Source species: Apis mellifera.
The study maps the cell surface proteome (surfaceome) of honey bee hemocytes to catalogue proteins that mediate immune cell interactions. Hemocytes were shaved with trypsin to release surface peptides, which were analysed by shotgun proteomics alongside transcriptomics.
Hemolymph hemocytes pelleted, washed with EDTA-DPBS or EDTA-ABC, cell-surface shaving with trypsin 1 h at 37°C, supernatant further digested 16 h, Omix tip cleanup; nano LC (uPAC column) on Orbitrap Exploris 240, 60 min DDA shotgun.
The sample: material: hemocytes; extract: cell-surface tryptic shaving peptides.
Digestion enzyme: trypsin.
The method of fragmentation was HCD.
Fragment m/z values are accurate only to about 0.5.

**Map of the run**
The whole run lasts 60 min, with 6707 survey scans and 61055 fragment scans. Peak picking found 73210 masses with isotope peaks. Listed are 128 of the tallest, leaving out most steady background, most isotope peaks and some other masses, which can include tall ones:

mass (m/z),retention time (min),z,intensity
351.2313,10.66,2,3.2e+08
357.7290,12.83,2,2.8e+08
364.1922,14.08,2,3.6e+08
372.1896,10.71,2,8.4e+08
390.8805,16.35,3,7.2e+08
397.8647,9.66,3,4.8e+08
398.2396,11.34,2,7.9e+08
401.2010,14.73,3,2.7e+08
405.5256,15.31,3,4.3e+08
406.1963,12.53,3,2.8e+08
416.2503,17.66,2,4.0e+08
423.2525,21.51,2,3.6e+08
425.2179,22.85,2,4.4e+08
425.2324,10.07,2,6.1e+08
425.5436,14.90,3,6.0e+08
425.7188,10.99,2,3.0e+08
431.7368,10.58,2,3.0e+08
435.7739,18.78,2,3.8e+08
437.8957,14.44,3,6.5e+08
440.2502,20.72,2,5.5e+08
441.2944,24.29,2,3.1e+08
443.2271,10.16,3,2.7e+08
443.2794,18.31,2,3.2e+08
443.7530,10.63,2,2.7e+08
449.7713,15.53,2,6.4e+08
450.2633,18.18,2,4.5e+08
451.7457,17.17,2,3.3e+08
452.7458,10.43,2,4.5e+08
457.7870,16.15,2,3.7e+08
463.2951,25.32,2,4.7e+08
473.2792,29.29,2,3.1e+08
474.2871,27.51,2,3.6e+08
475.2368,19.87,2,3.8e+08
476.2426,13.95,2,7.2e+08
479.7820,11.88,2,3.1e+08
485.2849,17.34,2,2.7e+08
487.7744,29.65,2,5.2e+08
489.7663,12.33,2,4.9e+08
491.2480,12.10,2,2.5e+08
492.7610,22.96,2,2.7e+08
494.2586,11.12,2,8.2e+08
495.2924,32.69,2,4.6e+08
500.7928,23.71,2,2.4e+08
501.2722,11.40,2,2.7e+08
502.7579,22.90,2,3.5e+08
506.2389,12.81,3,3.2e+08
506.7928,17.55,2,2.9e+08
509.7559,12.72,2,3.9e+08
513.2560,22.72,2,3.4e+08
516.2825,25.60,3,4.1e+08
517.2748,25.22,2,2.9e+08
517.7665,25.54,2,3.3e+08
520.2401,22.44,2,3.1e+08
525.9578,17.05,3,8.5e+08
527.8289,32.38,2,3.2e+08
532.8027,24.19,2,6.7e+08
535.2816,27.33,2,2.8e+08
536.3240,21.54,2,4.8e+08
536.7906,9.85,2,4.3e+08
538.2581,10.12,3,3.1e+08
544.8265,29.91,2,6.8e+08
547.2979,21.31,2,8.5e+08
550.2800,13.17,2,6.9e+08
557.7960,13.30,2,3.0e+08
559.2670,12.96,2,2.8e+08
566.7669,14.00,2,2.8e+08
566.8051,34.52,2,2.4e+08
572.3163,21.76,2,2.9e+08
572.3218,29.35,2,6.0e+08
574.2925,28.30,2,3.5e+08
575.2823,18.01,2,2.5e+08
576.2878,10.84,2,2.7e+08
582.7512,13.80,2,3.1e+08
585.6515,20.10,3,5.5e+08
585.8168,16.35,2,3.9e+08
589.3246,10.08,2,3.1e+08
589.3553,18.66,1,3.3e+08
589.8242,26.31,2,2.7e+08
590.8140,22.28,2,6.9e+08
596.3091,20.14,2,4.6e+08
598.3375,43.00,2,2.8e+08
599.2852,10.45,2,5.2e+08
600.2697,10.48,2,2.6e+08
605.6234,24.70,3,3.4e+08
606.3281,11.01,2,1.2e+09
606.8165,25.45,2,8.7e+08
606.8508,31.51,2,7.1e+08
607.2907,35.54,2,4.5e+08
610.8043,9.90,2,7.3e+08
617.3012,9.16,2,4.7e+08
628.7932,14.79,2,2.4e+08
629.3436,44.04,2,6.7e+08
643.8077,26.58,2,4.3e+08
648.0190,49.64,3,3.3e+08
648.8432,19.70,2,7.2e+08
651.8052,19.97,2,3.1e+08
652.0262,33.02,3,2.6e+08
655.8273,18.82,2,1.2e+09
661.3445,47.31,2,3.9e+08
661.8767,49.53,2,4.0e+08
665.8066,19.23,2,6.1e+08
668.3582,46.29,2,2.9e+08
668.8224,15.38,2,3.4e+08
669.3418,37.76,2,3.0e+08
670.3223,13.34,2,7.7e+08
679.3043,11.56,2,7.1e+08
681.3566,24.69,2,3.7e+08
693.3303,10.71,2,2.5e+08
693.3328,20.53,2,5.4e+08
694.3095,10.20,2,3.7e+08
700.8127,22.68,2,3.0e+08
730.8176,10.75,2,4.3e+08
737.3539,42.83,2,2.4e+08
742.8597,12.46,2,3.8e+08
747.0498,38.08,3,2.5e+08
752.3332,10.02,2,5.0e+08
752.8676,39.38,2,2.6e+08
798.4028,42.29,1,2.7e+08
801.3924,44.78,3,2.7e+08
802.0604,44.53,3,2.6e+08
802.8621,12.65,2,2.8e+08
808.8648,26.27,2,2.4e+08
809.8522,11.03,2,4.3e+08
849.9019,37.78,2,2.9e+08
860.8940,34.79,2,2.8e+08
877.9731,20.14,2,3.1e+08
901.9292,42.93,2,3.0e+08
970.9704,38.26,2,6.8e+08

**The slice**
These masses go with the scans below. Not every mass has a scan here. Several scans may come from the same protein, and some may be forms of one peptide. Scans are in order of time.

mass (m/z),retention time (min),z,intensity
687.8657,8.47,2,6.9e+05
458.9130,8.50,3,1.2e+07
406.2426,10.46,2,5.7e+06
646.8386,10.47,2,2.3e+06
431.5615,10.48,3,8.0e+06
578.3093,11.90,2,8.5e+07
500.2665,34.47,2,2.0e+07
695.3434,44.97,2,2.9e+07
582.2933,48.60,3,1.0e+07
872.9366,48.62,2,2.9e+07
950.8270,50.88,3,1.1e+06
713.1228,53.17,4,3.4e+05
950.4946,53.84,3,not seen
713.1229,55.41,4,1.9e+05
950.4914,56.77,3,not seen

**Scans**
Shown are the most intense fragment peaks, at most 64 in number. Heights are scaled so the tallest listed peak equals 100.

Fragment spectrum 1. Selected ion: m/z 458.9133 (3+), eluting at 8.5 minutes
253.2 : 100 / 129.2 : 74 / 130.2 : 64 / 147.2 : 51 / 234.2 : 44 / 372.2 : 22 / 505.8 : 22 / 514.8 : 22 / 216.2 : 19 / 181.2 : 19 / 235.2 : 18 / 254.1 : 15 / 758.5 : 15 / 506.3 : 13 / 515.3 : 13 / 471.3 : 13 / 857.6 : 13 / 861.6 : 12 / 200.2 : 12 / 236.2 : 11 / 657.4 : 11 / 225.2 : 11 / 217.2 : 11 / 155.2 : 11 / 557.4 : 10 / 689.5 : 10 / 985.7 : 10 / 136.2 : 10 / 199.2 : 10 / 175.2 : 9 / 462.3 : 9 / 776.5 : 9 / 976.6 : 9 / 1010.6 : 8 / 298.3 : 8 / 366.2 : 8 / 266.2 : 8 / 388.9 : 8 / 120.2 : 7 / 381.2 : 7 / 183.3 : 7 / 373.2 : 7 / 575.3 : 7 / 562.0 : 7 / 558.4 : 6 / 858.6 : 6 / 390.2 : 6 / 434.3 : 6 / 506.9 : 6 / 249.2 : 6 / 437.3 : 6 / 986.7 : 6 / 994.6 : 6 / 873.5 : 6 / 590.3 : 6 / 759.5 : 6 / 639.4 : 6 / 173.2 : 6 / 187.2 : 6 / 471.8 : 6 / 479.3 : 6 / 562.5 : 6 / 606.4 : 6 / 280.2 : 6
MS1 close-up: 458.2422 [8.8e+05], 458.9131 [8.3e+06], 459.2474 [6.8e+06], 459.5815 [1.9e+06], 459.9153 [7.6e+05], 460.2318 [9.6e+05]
Plausible peptides:
- HDHQGRPISISK (0.99)
Source protein: Hexamerin 110 (Hex110, A0A7M6UMR7)
Assignments:
129.2 → y1-H2O
147.2 → y1
216.2 → y2-H2O
225.2 → a2
234.2 → y2
253.2 → b2
366.2 → b6²⁺
372.2 → b3-H2O
373.2 → b3-H2O isotope
390.2 → b3
434.3 → y4
462.3 → b8-H2O²⁺
471.3 → b8²⁺
505.8 → b9-H2O²⁺
514.8 → b9²⁺
557.4 → b5-H2O
562.0 → y10²⁺
575.3 → b5
857.6 → y8
858.6 → y8 isotope
985.7 → y9
986.7 → y9 isotope
1010.6 → b9-H2O

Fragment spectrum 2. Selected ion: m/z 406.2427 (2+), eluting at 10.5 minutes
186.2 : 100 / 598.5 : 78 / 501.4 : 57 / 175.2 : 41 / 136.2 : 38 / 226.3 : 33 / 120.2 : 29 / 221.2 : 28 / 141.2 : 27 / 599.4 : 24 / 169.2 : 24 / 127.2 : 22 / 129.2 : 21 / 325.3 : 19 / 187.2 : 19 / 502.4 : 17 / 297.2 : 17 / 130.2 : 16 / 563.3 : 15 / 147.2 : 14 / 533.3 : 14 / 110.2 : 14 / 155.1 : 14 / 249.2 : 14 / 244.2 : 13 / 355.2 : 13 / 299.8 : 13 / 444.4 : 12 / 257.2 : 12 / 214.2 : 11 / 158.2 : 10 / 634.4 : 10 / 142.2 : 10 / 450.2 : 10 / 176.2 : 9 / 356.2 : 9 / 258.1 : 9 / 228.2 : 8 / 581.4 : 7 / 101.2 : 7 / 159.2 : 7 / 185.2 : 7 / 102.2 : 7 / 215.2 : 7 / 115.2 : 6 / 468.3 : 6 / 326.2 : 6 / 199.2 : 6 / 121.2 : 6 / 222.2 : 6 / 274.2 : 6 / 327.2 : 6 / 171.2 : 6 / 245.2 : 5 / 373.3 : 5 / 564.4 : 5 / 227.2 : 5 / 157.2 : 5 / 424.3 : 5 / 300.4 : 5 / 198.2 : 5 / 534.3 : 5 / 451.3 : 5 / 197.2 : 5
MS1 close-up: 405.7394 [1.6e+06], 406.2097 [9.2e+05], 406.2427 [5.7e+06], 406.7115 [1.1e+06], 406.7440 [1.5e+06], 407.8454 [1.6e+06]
Plausible peptides:
- NVPGAVVR (0.99)
Source protein: Hexamerin 110 (Hex110, A0A7M6UMR7)
Assignments:
157.2 → y1-H2O
158.2 → y1-NH3
175.2 → y1
186.2 → a2
197.2 → b2-NH3
214.2 → b2
257.2 → y2-NH3
274.2 → y2
299.8 → y6²⁺
355.2 → y3-H2O
373.3 → y3
444.4 → y4
501.4 → y5
502.4 → y5 isotope
581.4 → y6-NH3
598.5 → y6
599.4 → y6 isotope

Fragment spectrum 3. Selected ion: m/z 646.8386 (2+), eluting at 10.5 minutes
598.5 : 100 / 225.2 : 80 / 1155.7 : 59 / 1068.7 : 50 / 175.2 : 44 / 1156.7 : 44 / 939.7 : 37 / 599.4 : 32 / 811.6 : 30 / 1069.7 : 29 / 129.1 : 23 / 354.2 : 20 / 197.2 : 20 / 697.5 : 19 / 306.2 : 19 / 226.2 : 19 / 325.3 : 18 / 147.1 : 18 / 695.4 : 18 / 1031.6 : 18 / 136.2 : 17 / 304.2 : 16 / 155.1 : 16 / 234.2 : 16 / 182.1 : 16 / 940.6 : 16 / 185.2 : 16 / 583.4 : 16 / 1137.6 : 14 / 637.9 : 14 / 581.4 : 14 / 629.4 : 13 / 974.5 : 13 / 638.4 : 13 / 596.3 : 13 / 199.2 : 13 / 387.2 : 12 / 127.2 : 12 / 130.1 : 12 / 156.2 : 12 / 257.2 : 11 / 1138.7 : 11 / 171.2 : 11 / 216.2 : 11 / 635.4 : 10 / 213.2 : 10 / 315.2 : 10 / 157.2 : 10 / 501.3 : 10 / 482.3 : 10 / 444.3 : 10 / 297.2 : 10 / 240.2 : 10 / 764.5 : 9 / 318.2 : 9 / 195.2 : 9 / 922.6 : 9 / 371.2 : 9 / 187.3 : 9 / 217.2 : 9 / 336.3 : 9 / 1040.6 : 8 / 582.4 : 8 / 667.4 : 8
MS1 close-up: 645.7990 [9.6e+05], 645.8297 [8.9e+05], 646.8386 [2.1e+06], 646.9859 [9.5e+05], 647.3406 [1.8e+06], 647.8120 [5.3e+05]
Compared with scan 2, the neutral mass is about 481.19 Da heavier. The two peak together, so the shorter may have broken off the longer in the ion source. The peaks in common include scan 2's y1, y4, y5 and y6. Shifted by that mass: scan 2's b2 to 695.4 (b6 here).
Plausible peptides:
- HSEQNVPGAVVR (0.99)
Source protein: Hexamerin 110 (Hex110, A0A7M6UMR7)
Assignments:
175.2 → y1
197.2 → a2
225.2 → b2
257.2 → y2-NH3
336.3 → b3-H2O
354.2 → b3
444.3 → y4
482.3 → b4
501.3 → y5
581.4 → y6-NH3
596.3 → b5
598.5 → y6
599.4 → y6 isotope
637.9 → prec-H2O²⁺
667.4 → a6
695.4 → b6
697.5 → y7
764.5 → a7
811.6 → y8
922.6 → y9-NH3
939.7 → y9
940.6 → y9 isotope
1068.7 → y10
1069.7 → y10 isotope
1155.7 → y11
1156.7 → y11 isotope

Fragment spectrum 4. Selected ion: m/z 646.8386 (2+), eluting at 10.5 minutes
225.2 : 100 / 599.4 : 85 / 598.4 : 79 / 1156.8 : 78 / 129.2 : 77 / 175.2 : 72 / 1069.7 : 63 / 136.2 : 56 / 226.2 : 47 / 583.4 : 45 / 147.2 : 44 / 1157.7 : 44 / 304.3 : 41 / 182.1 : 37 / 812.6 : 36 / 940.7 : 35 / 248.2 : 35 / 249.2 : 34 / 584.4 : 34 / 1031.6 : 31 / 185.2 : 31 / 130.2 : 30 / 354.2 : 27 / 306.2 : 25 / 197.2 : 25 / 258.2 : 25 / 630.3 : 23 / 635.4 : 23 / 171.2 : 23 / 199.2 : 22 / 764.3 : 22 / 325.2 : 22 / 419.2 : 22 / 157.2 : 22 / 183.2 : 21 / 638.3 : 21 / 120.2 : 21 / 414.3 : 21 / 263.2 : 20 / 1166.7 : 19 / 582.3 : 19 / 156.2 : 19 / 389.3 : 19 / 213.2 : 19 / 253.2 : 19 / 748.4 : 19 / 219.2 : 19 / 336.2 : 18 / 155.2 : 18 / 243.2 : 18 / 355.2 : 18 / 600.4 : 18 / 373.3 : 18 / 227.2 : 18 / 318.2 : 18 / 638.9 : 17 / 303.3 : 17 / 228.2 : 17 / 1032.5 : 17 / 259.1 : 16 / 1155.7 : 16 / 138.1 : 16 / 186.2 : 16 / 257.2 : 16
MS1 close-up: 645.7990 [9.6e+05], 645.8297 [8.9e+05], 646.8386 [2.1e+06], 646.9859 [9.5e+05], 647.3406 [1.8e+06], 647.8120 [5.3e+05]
Same precursor as scan 3 and at about the same time. The peaks in common include that scan's b2, b3, y1, y6 and y11.
Plausible peptides:
- HSEQNVPGAVVR (0.85)
Source protein: Hexamerin 110 (Hex110, A0A7M6UMR7)
Assignments:
157.2 → y1-H2O
175.2 → y1
197.2 → a2
225.2 → b2
257.2 → y2-NH3
336.2 → b3-H2O
354.2 → b3
373.3 → y3
598.4 → y6
1155.7 → y11

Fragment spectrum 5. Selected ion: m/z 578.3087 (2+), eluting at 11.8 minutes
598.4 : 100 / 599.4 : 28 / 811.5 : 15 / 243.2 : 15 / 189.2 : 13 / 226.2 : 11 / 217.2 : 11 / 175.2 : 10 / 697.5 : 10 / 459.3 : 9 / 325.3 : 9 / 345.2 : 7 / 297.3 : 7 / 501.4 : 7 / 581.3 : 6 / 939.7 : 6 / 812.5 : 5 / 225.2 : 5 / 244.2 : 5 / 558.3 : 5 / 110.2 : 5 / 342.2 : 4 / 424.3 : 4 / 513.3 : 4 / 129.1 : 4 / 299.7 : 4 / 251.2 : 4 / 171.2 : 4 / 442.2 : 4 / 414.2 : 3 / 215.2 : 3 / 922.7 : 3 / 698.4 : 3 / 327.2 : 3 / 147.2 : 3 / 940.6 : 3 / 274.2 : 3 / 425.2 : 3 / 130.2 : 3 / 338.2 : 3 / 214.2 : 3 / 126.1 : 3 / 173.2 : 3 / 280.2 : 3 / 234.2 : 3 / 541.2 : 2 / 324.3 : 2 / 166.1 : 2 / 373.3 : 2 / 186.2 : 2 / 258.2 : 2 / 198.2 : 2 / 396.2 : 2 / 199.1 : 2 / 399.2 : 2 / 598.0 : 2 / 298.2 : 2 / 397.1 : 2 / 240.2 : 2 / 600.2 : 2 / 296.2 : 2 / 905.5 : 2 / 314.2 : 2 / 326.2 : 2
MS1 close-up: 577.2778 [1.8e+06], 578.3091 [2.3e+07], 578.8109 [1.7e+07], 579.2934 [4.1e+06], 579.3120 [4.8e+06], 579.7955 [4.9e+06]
Relative to scan 3, the neutral mass is about 137.06 Da lighter. The peaks in common include scan 3's y1, y5, y6, y7, y8 and y9. Shifted by that mass: scan 3's b3 to 217.2 (b2 here), b4 to 345.2 (b3 here), b5 to 459.3 (b4 here), b6 to 558.3 (b5 here).
Plausible peptides:
- SEQNVPGAVVR (0.99)
Source protein: Hexamerin 110 (Hex110, A0A7M6UMR7)
Assignments:
175.2 → y1
189.2 → a2
217.2 → b2
274.2 → y2
327.2 → b3-H2O
345.2 → b3
373.3 → y3
442.2 → b4-NH3
459.3 → b4
501.4 → y5
541.2 → b5-NH3
558.3 → b5
598.4 → y6
599.4 → y6 isotope
697.5 → y7
698.4 → y7 isotope
811.5 → y8
812.5 → y8 isotope
922.7 → y9-NH3
939.7 → y9
940.6 → y9 isotope

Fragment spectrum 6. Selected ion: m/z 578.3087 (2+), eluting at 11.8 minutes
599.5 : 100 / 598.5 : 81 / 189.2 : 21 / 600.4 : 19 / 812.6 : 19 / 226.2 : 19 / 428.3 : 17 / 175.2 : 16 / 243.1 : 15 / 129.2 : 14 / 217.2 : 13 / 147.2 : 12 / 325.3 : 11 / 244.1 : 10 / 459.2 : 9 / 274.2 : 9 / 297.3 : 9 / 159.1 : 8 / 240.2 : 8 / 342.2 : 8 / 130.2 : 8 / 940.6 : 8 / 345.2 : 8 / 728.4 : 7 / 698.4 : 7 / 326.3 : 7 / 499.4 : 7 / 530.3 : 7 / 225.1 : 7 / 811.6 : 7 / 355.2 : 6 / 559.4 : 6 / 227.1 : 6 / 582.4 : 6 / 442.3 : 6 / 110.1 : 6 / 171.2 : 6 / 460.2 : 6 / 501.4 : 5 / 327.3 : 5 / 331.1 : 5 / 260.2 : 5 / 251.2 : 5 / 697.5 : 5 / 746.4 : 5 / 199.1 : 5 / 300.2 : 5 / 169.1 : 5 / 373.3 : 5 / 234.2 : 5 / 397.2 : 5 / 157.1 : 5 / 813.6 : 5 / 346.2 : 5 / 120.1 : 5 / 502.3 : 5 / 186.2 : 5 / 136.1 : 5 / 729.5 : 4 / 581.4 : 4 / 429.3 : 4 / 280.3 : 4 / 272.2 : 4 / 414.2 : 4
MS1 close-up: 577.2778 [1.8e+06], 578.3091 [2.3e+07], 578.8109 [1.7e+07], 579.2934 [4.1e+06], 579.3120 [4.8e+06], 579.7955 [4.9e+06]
The same precursor as scan 5 and at about the same time. Shared peaks include scan 5's b4, y1, y2, y3, y5, y6, y7 and y8.
Plausible peptides:
- SEQNVPGAVVR (0.99)
Source protein: Hexamerin 110 (Hex110, A0A7M6UMR7)
Assignments:
157.1 → y1-H2O
175.2 → y1
189.2 → a2
199.1 → b2-H2O
217.2 → b2
274.2 → y2
345.2 → b3
373.3 → y3
442.3 → b4-NH3
459.2 → b4
501.4 → y5
530.3 → a5
581.4 → y6-NH3
598.5 → y6
697.5 → y7
811.6 → y8

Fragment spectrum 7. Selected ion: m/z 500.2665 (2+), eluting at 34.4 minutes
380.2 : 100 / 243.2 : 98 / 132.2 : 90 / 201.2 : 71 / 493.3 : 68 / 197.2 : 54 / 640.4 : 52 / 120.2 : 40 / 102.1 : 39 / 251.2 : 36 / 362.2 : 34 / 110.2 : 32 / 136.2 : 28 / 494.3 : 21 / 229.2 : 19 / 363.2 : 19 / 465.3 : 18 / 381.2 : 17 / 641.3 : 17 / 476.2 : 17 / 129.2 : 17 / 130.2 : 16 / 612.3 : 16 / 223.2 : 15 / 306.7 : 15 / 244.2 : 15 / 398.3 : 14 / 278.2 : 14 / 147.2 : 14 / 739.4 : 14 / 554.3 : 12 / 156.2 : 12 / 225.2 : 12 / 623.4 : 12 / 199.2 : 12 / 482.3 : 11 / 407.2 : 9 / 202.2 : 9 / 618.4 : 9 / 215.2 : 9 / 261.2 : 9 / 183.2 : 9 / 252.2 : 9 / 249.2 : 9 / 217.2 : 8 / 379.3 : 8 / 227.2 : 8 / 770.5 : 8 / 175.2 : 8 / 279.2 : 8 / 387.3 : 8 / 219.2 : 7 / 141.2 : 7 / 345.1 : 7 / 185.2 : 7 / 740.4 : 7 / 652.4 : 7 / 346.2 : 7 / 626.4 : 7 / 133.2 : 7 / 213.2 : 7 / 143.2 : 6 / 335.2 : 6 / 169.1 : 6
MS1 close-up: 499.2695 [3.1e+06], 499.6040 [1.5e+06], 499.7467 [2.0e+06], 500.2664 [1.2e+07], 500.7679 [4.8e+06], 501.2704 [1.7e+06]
Plausible peptides:
- NQHLFVEL (0.99)
Source protein: Hexamerin 110 (Hex110, A0A7M6UMR7)
Assignments:
110.2 → immonium H
120.2 → immonium F
132.2 → y1
215.2 → a2
225.2 → b2-H2O
243.2 → b2
261.2 → y2
362.2 → b3-H2O
379.3 → y6²⁺
380.2 → b3
381.2 → b3 isotope
465.3 → a4
476.2 → b4-NH3
493.3 → b4
494.3 → b4 isotope
612.3 → a5
623.4 → b5-NH3
640.4 → b5
641.3 → b5 isotope
739.4 → b6
740.4 → b6 isotope

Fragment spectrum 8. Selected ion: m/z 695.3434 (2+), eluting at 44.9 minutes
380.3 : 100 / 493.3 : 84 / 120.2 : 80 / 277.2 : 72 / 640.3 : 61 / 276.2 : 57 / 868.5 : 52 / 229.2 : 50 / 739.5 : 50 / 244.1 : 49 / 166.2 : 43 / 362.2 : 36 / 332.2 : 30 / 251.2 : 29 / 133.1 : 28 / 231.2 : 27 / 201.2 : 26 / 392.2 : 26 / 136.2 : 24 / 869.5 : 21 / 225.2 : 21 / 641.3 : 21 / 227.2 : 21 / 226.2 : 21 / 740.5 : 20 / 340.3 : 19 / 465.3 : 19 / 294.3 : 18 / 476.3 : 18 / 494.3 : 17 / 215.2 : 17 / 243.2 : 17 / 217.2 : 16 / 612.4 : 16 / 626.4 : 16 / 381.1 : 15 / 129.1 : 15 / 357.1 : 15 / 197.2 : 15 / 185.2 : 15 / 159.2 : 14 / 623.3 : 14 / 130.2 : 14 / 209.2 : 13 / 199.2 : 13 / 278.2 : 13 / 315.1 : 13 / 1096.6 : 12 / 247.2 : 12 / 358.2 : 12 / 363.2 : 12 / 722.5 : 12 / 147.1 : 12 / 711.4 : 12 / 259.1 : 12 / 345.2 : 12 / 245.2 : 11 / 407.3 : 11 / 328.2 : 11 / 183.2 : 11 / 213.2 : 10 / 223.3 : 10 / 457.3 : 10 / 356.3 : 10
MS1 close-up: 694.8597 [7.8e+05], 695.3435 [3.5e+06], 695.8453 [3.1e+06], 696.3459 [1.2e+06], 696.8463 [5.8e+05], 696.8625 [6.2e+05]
Compared with scan 7, this peptide measures about 390.15 Da heavier. Recurring here: that scan's b2, b3, b4, b5 and b6.
Plausible peptides:
- NQHLFVELDQF (0.99)
Source protein: Hexamerin 110 (Hex110, A0A7M6UMR7)
Assignments:
120.2 → immonium F
166.2 → y1
215.2 → a2
225.2 → b2-H2O
243.2 → b2
276.2 → y2-H2O
277.2 → y2-NH3
294.3 → y2
362.2 → b3-H2O
380.3 → b3
381.1 → b3 isotope
392.2 → y3-NH3
465.3 → a4
476.3 → b4-NH3
493.3 → b4
494.3 → b4 isotope
612.4 → a5
623.3 → b5-NH3
640.3 → b5
641.3 → b5 isotope
722.5 → b6-NH3
739.5 → b6
740.5 → b6 isotope
868.5 → b7
869.5 → b7 isotope
1096.6 → b9

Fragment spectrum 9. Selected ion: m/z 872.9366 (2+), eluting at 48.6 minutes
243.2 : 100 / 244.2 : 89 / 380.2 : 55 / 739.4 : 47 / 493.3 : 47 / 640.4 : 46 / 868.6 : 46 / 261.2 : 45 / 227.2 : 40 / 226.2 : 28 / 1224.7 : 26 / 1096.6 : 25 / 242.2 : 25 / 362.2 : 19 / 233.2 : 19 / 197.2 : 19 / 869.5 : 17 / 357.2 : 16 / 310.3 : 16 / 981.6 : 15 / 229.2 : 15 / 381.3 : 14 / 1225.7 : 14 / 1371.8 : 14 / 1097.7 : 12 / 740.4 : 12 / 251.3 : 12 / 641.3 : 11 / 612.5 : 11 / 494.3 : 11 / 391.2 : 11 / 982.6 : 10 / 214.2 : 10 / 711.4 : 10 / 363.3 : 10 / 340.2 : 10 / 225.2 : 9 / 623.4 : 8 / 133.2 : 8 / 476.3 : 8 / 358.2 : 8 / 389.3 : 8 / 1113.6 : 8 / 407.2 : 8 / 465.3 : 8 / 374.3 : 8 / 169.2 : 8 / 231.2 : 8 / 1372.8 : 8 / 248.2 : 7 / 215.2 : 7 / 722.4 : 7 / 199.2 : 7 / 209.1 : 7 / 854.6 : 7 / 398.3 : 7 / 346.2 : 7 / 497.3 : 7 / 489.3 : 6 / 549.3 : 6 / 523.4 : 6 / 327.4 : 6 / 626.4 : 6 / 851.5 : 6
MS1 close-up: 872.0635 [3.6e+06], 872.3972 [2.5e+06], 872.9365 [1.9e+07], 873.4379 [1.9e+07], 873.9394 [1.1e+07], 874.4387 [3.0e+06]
Relative to scan 8, this peptide measures about 355.19 Da heavier. Recurring here: that scan's b2, b3, b4, b5, b6, b7 and b9.
Plausible peptides:
- NQHLFVELDQFIQN (0.99)
Source protein: Hexamerin 110 (Hex110, A0A7M6UMR7)
Assignments:
133.2 → y1
225.2 → b2-H2O
226.2 → b2-NH3
243.2 → b2
261.2 → y2
357.2 → y3-NH3
362.2 → b3-H2O
374.3 → y3
380.2 → b3
381.3 → b3 isotope
465.3 → a4
476.3 → b4-NH3
493.3 → b4
494.3 → b4 isotope
623.4 → b5-NH3
640.4 → b5
641.3 → b5 isotope
711.4 → a6
722.4 → b6-NH3
739.4 → b6
740.4 → b6 isotope
851.5 → b7-NH3
868.6 → b7
869.5 → b7 isotope
981.6 → b8
982.6 → b8 isotope
1096.6 → b9
1097.7 → b9 isotope
1224.7 → b10
1225.7 → b10 isotope
1371.8 → b11
1372.8 → b11 isotope

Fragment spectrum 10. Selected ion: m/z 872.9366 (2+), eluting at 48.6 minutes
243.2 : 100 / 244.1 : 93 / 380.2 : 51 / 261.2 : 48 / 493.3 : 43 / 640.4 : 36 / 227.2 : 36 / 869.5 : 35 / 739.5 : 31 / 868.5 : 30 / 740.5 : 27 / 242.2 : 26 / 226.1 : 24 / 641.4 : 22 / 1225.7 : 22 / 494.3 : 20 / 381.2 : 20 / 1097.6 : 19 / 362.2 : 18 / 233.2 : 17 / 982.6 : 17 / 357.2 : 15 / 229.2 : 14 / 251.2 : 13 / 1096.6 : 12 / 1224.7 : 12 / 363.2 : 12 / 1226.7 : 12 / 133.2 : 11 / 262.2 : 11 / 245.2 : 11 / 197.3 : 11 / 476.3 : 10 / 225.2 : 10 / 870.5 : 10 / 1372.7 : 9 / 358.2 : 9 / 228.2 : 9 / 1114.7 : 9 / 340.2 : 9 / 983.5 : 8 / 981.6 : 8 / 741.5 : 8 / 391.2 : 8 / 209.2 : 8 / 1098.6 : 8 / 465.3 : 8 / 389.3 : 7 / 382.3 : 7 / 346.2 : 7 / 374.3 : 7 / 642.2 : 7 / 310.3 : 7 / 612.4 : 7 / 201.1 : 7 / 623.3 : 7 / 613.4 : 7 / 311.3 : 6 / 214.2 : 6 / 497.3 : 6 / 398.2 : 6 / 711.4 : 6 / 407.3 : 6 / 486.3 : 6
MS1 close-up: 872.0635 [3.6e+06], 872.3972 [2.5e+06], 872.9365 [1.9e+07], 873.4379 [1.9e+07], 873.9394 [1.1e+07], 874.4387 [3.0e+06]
Same precursor as scan 9 and at about the same time. The peaks in common include scan 9's b6, b7, b8, b9, b10, y1, y2 and y3.
Plausible peptides:
- NQHLFVELDQFIQN (0.99)
Source protein: Hexamerin 110 (Hex110, A0A7M6UMR7)
Assignments:
133.2 → y1
225.2 → b2-H2O
226.1 → b2-NH3
243.2 → b2
261.2 → y2
357.2 → y3-NH3
362.2 → b3-H2O
374.3 → y3
380.2 → b3
465.3 → a4
476.3 → b4-NH3
493.3 → b4
612.4 → a5
623.3 → b5-NH3
640.4 → b5
711.4 → a6
739.5 → b6
868.5 → b7
981.6 → b8
1096.6 → b9
1224.7 → b10

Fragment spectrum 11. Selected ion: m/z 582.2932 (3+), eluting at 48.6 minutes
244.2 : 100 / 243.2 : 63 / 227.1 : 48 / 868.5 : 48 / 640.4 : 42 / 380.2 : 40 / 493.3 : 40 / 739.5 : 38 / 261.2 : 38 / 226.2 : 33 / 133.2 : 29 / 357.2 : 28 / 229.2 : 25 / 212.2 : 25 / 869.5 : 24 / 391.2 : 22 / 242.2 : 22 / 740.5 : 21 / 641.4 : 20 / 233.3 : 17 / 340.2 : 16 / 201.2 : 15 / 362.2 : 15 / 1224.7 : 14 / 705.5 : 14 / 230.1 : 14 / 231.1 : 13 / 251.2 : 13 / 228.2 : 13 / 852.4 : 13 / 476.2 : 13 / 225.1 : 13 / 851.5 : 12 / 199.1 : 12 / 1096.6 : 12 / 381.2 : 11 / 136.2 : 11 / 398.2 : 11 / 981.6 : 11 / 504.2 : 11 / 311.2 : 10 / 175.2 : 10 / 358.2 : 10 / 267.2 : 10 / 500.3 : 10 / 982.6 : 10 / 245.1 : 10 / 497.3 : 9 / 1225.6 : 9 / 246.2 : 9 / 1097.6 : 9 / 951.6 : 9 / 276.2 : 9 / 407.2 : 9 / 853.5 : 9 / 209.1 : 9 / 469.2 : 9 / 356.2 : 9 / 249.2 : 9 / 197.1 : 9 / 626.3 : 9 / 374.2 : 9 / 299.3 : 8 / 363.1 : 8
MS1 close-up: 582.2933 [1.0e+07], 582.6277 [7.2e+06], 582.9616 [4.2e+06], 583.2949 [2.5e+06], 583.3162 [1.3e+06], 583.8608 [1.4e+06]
Same neutral mass as scan 9, in a different charge state and at about the same time. Recurring here: scan 9's b6, b7, b8, b9, b10, y1, y2 and y3.
Plausible peptides:
- NQHLFVELDQFIQN (0.99)
Source protein: Hexamerin 110 (Hex110, A0A7M6UMR7)
Assignments:
133.2 → y1
225.1 → b2-H2O
226.2 → b2-NH3
243.2 → b2
244.2 → y2-NH3
261.2 → y2
356.2 → y3-H2O
374.2 → y3
380.2 → b3
381.2 → b3 isotope
493.3 → b4
640.4 → b5
641.4 → b5 isotope
739.5 → b6
740.5 → b6 isotope
868.5 → b7
869.5 → b7 isotope
981.6 → b8
1096.6 → b9
1097.6 → b9 isotope
1224.7 → b10
1225.6 → b10 isotope

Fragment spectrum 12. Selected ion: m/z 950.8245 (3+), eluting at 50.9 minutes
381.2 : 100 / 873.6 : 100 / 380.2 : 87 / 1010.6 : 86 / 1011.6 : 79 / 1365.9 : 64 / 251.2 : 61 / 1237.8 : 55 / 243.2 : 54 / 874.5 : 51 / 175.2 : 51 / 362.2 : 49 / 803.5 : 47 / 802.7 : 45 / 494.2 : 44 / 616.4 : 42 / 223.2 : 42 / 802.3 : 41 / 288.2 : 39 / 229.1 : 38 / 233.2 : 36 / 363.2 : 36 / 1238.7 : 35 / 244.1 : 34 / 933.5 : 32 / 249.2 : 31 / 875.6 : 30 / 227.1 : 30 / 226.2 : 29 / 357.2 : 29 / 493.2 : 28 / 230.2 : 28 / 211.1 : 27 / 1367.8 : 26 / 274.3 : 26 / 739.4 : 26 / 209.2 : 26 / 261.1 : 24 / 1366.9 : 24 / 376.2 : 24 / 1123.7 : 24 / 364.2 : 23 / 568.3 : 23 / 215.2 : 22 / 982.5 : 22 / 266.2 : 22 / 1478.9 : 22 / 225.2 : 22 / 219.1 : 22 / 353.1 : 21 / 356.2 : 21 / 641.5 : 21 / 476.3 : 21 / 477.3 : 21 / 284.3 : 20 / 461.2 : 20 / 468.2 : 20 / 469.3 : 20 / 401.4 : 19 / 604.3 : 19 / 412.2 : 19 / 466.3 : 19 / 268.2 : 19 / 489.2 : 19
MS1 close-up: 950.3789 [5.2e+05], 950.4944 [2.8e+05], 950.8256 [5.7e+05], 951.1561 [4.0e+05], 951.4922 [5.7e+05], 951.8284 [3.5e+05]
Plausible peptides:
- N[+0.9840]QHLFVELDQFIQNLHAGENTIIR (0.75)
- NQ[+0.9840]HLFVELDQFIQNLHAGENTIIR (0.20)
The fragments leave the site open.
Source protein: Hexamerin 110 (Hex110, A0A7M6UMR7)
Assignments, assuming the first:
175.2 → y1
226.2 → b2-H2O
227.1 → b2-NH3
288.2 → y2
381.2 → b3
401.4 → y3
466.3 → a4
476.3 → b4-H2O
494.2 → b4
616.4 → y5
802.7 → y7
873.6 → y8
874.5 → y8 isotope
982.5 → b8
1010.6 → y9
1123.7 → y10
1237.8 → y11
1238.7 → y11 isotope
1365.9 → y12
1366.9 → y12 isotope
1478.9 → y13

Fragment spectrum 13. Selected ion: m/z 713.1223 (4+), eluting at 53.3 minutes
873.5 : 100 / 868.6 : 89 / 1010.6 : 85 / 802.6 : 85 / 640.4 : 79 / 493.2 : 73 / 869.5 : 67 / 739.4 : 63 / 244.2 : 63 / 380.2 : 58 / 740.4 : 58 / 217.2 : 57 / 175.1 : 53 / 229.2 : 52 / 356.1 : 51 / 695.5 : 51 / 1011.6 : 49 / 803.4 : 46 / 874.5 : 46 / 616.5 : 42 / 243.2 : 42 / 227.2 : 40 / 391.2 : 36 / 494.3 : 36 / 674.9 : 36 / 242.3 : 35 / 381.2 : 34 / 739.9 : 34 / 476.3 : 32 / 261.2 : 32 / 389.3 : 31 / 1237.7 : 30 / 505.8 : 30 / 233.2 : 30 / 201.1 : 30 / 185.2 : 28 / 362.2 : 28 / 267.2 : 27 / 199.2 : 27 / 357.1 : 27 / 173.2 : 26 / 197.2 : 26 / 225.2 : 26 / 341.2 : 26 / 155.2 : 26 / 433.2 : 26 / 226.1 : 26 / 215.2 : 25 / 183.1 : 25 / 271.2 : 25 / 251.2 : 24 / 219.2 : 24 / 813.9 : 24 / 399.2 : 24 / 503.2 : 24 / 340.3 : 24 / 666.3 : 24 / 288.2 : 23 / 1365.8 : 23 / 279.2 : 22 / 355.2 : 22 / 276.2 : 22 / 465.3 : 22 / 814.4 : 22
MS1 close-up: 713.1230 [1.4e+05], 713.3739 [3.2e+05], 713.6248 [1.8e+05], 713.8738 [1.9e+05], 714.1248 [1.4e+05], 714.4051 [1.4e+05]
Relative to scan 9, the neutral mass is about 1104.60 Da heavier. Shared peaks include scan 9's b2, b3, b4, b5, b6 and b7. Shifted by that mass: scan 9's y1 to 1237.7 (y11 here), y2 to 1365.8 (y12 here).
Plausible peptides:
- NQHLFVELDQFIQNLHAGENTIIR (0.99)
Source protein: Hexamerin 110 (Hex110, A0A7M6UMR7)
Assignments:
175.1 → y1
201.1 → y3²⁺
215.2 → a2
225.2 → b2-H2O
243.2 → b2
271.2 → y2-NH3
288.2 → y2
362.2 → b3-H2O
380.2 → b3
476.3 → b4-NH3
493.2 → b4
616.5 → y5
640.4 → b5
739.4 → b6
739.9 → y13²⁺
802.6 → y7
803.4 → y7 isotope
813.9 → y14²⁺
868.6 → b7
873.5 → y8
874.5 → y8 isotope
1010.6 → y9
1011.6 → y9 isotope
1237.7 → y11
1365.8 → y12

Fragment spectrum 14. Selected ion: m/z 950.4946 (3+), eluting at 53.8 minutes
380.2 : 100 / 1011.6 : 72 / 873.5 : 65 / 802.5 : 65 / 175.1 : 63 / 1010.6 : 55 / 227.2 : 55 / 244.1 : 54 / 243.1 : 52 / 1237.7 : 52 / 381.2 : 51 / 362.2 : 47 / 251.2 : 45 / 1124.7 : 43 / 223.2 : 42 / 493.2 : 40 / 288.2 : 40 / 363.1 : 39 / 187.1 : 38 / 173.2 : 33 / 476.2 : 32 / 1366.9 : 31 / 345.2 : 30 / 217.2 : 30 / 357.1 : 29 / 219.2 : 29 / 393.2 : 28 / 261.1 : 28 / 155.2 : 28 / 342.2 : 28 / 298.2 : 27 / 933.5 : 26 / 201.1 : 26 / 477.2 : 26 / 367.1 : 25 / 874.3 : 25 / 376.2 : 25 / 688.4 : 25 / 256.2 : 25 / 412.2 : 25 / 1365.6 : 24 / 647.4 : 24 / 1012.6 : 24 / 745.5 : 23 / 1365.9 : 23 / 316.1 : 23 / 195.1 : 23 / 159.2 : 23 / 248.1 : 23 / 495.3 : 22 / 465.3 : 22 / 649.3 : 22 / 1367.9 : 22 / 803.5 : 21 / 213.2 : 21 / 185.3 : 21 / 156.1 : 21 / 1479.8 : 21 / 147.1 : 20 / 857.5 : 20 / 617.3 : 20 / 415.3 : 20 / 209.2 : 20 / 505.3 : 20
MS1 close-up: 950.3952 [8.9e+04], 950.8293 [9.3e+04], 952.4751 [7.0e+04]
The same neutral mass as scan 13, in a different charge state. Shared peaks include scan 13's b4, y1, y2, y3²⁺, y7, y8, y9 and y11.
Plausible peptides:
- NQHLFVELDQFIQNLHAGENTIIR (0.99)
Source protein: Hexamerin 110 (Hex110, A0A7M6UMR7)
Assignments:
175.1 → y1
201.1 → y3²⁺
243.1 → b2
288.2 → y2
362.2 → b3-H2O
380.2 → b3
465.3 → a4
493.2 → b4
745.5 → y6
802.5 → y7
803.5 → y7 isotope
873.5 → y8
1010.6 → y9
1237.7 → y11

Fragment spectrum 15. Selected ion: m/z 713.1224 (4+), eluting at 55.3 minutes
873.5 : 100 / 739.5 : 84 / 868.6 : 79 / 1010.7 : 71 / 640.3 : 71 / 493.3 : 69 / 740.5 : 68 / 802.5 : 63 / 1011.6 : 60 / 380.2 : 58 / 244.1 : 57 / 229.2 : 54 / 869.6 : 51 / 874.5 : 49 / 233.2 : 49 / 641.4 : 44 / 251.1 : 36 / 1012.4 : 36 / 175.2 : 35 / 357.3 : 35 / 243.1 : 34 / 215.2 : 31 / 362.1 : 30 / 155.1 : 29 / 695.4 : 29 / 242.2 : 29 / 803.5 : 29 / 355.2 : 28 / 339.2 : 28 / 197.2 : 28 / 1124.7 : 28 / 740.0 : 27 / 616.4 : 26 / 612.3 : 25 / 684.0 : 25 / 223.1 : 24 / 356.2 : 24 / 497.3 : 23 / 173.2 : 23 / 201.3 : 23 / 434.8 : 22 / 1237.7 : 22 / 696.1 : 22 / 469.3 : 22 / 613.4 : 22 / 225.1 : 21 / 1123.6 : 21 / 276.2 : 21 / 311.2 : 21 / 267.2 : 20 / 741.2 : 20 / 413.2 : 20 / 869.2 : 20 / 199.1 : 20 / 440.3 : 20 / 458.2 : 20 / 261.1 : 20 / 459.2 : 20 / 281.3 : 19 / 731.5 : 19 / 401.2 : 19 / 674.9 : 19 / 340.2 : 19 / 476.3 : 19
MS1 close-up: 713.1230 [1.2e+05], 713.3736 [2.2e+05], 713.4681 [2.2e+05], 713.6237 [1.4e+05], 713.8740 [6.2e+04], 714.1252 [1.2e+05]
Same precursor as scan 13, but 2 min later. The peaks in common include scan 13's y1, y3²⁺, y5, y7, y8, y9, y11 and y13²⁺.
Plausible peptides:
- NQHLFVELDQFIQNLHAGENTIIR (0.99)
Source protein: Hexamerin 110 (Hex110, A0A7M6UMR7)
Assignments:
175.2 → y1
201.3 → y3²⁺
215.2 → a2
225.1 → b2-H2O
243.1 → b2
380.2 → b3
401.2 → y3
434.8 → b7²⁺
476.3 → b4-NH3
493.3 → b4
616.4 → y5
640.3 → b5
739.5 → b6
740.0 → y13²⁺
802.5 → y7
803.5 → y7 isotope
868.6 → b7
873.5 → y8
874.5 → y8 isotope
1010.7 → y9
1123.6 → y10
1237.7 → y11

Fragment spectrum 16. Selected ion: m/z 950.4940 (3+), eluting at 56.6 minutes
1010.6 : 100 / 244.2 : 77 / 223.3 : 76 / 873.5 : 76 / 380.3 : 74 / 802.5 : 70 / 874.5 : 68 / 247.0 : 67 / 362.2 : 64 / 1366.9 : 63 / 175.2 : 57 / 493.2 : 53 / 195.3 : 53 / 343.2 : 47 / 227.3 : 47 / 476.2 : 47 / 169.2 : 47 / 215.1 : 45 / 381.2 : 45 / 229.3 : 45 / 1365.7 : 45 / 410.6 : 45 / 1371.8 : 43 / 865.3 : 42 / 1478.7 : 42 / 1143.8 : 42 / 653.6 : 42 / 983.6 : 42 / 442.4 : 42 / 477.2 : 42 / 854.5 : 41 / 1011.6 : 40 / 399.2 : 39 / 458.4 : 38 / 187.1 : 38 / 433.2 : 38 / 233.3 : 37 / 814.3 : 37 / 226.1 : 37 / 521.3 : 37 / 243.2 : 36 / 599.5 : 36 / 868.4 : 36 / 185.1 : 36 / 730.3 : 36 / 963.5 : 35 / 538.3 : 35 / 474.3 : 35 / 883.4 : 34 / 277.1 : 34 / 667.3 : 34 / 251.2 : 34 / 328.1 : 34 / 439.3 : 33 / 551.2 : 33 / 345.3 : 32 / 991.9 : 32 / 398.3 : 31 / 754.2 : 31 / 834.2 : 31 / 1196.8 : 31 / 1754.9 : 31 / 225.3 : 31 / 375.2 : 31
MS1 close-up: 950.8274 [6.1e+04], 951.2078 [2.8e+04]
The same neutral mass as scan 13, at another charge, but 3 min later. Recurring here: scan 13's b3, b4, b7, y1, y7, y8, y9 and y12.
Plausible peptides:
- NQHLFVELDQFIQNLHAGENTIIR (0.90)
Source protein: Hexamerin 110 (Hex110, A0A7M6UMR7)
Assignments:
175.2 → y1
215.1 → a2
243.2 → b2
380.3 → b3
493.2 → b4
802.5 → y7
868.4 → b7
873.5 → y8
991.9 → y17²⁺
1010.6 → y9
1011.6 → y9 isotope
1365.7 → y12
1371.8 → b11
1478.7 → y13

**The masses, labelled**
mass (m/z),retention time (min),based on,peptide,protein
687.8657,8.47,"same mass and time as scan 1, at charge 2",HDHQGRPISISK,Hex110
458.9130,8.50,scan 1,HDHQGRPISISK,Hex110
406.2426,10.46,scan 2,NVPGAVVR,Hex110
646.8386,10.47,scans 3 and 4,HSEQNVPGAVVR,Hex110
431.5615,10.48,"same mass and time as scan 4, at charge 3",HSEQNVPGAVVR,Hex110
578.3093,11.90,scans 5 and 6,SEQNVPGAVVR,Hex110
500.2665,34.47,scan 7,NQHLFVEL,Hex110
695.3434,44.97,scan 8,NQHLFVELDQF,Hex110
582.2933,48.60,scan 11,NQHLFVELDQFIQN,Hex110
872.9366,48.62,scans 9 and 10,NQHLFVELDQFIQN,Hex110
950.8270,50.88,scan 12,N[+0.9840]QHLFVELDQFIQNLHAGENTIIR (site uncertain),Hex110
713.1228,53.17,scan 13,NQHLFVELDQFIQNLHAGENTIIR,Hex110
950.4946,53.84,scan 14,NQHLFVELDQFIQNLHAGENTIIR,Hex110
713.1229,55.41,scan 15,NQHLFVELDQFIQNLHAGENTIIR,Hex110
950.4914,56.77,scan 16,NQHLFVELDQFIQNLHAGENTIIR,Hex110

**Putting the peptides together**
- Scans 1, 2, 3, 4, 5, 6, 7, 8, 9, 10, 11, 12, 13, 14, 15 and 16: 8 peptides of Hexamerin 110 (Hex110, A0A7M6UMR7). These scans cover residues 525-536 and 543-578 of its 1010 residues.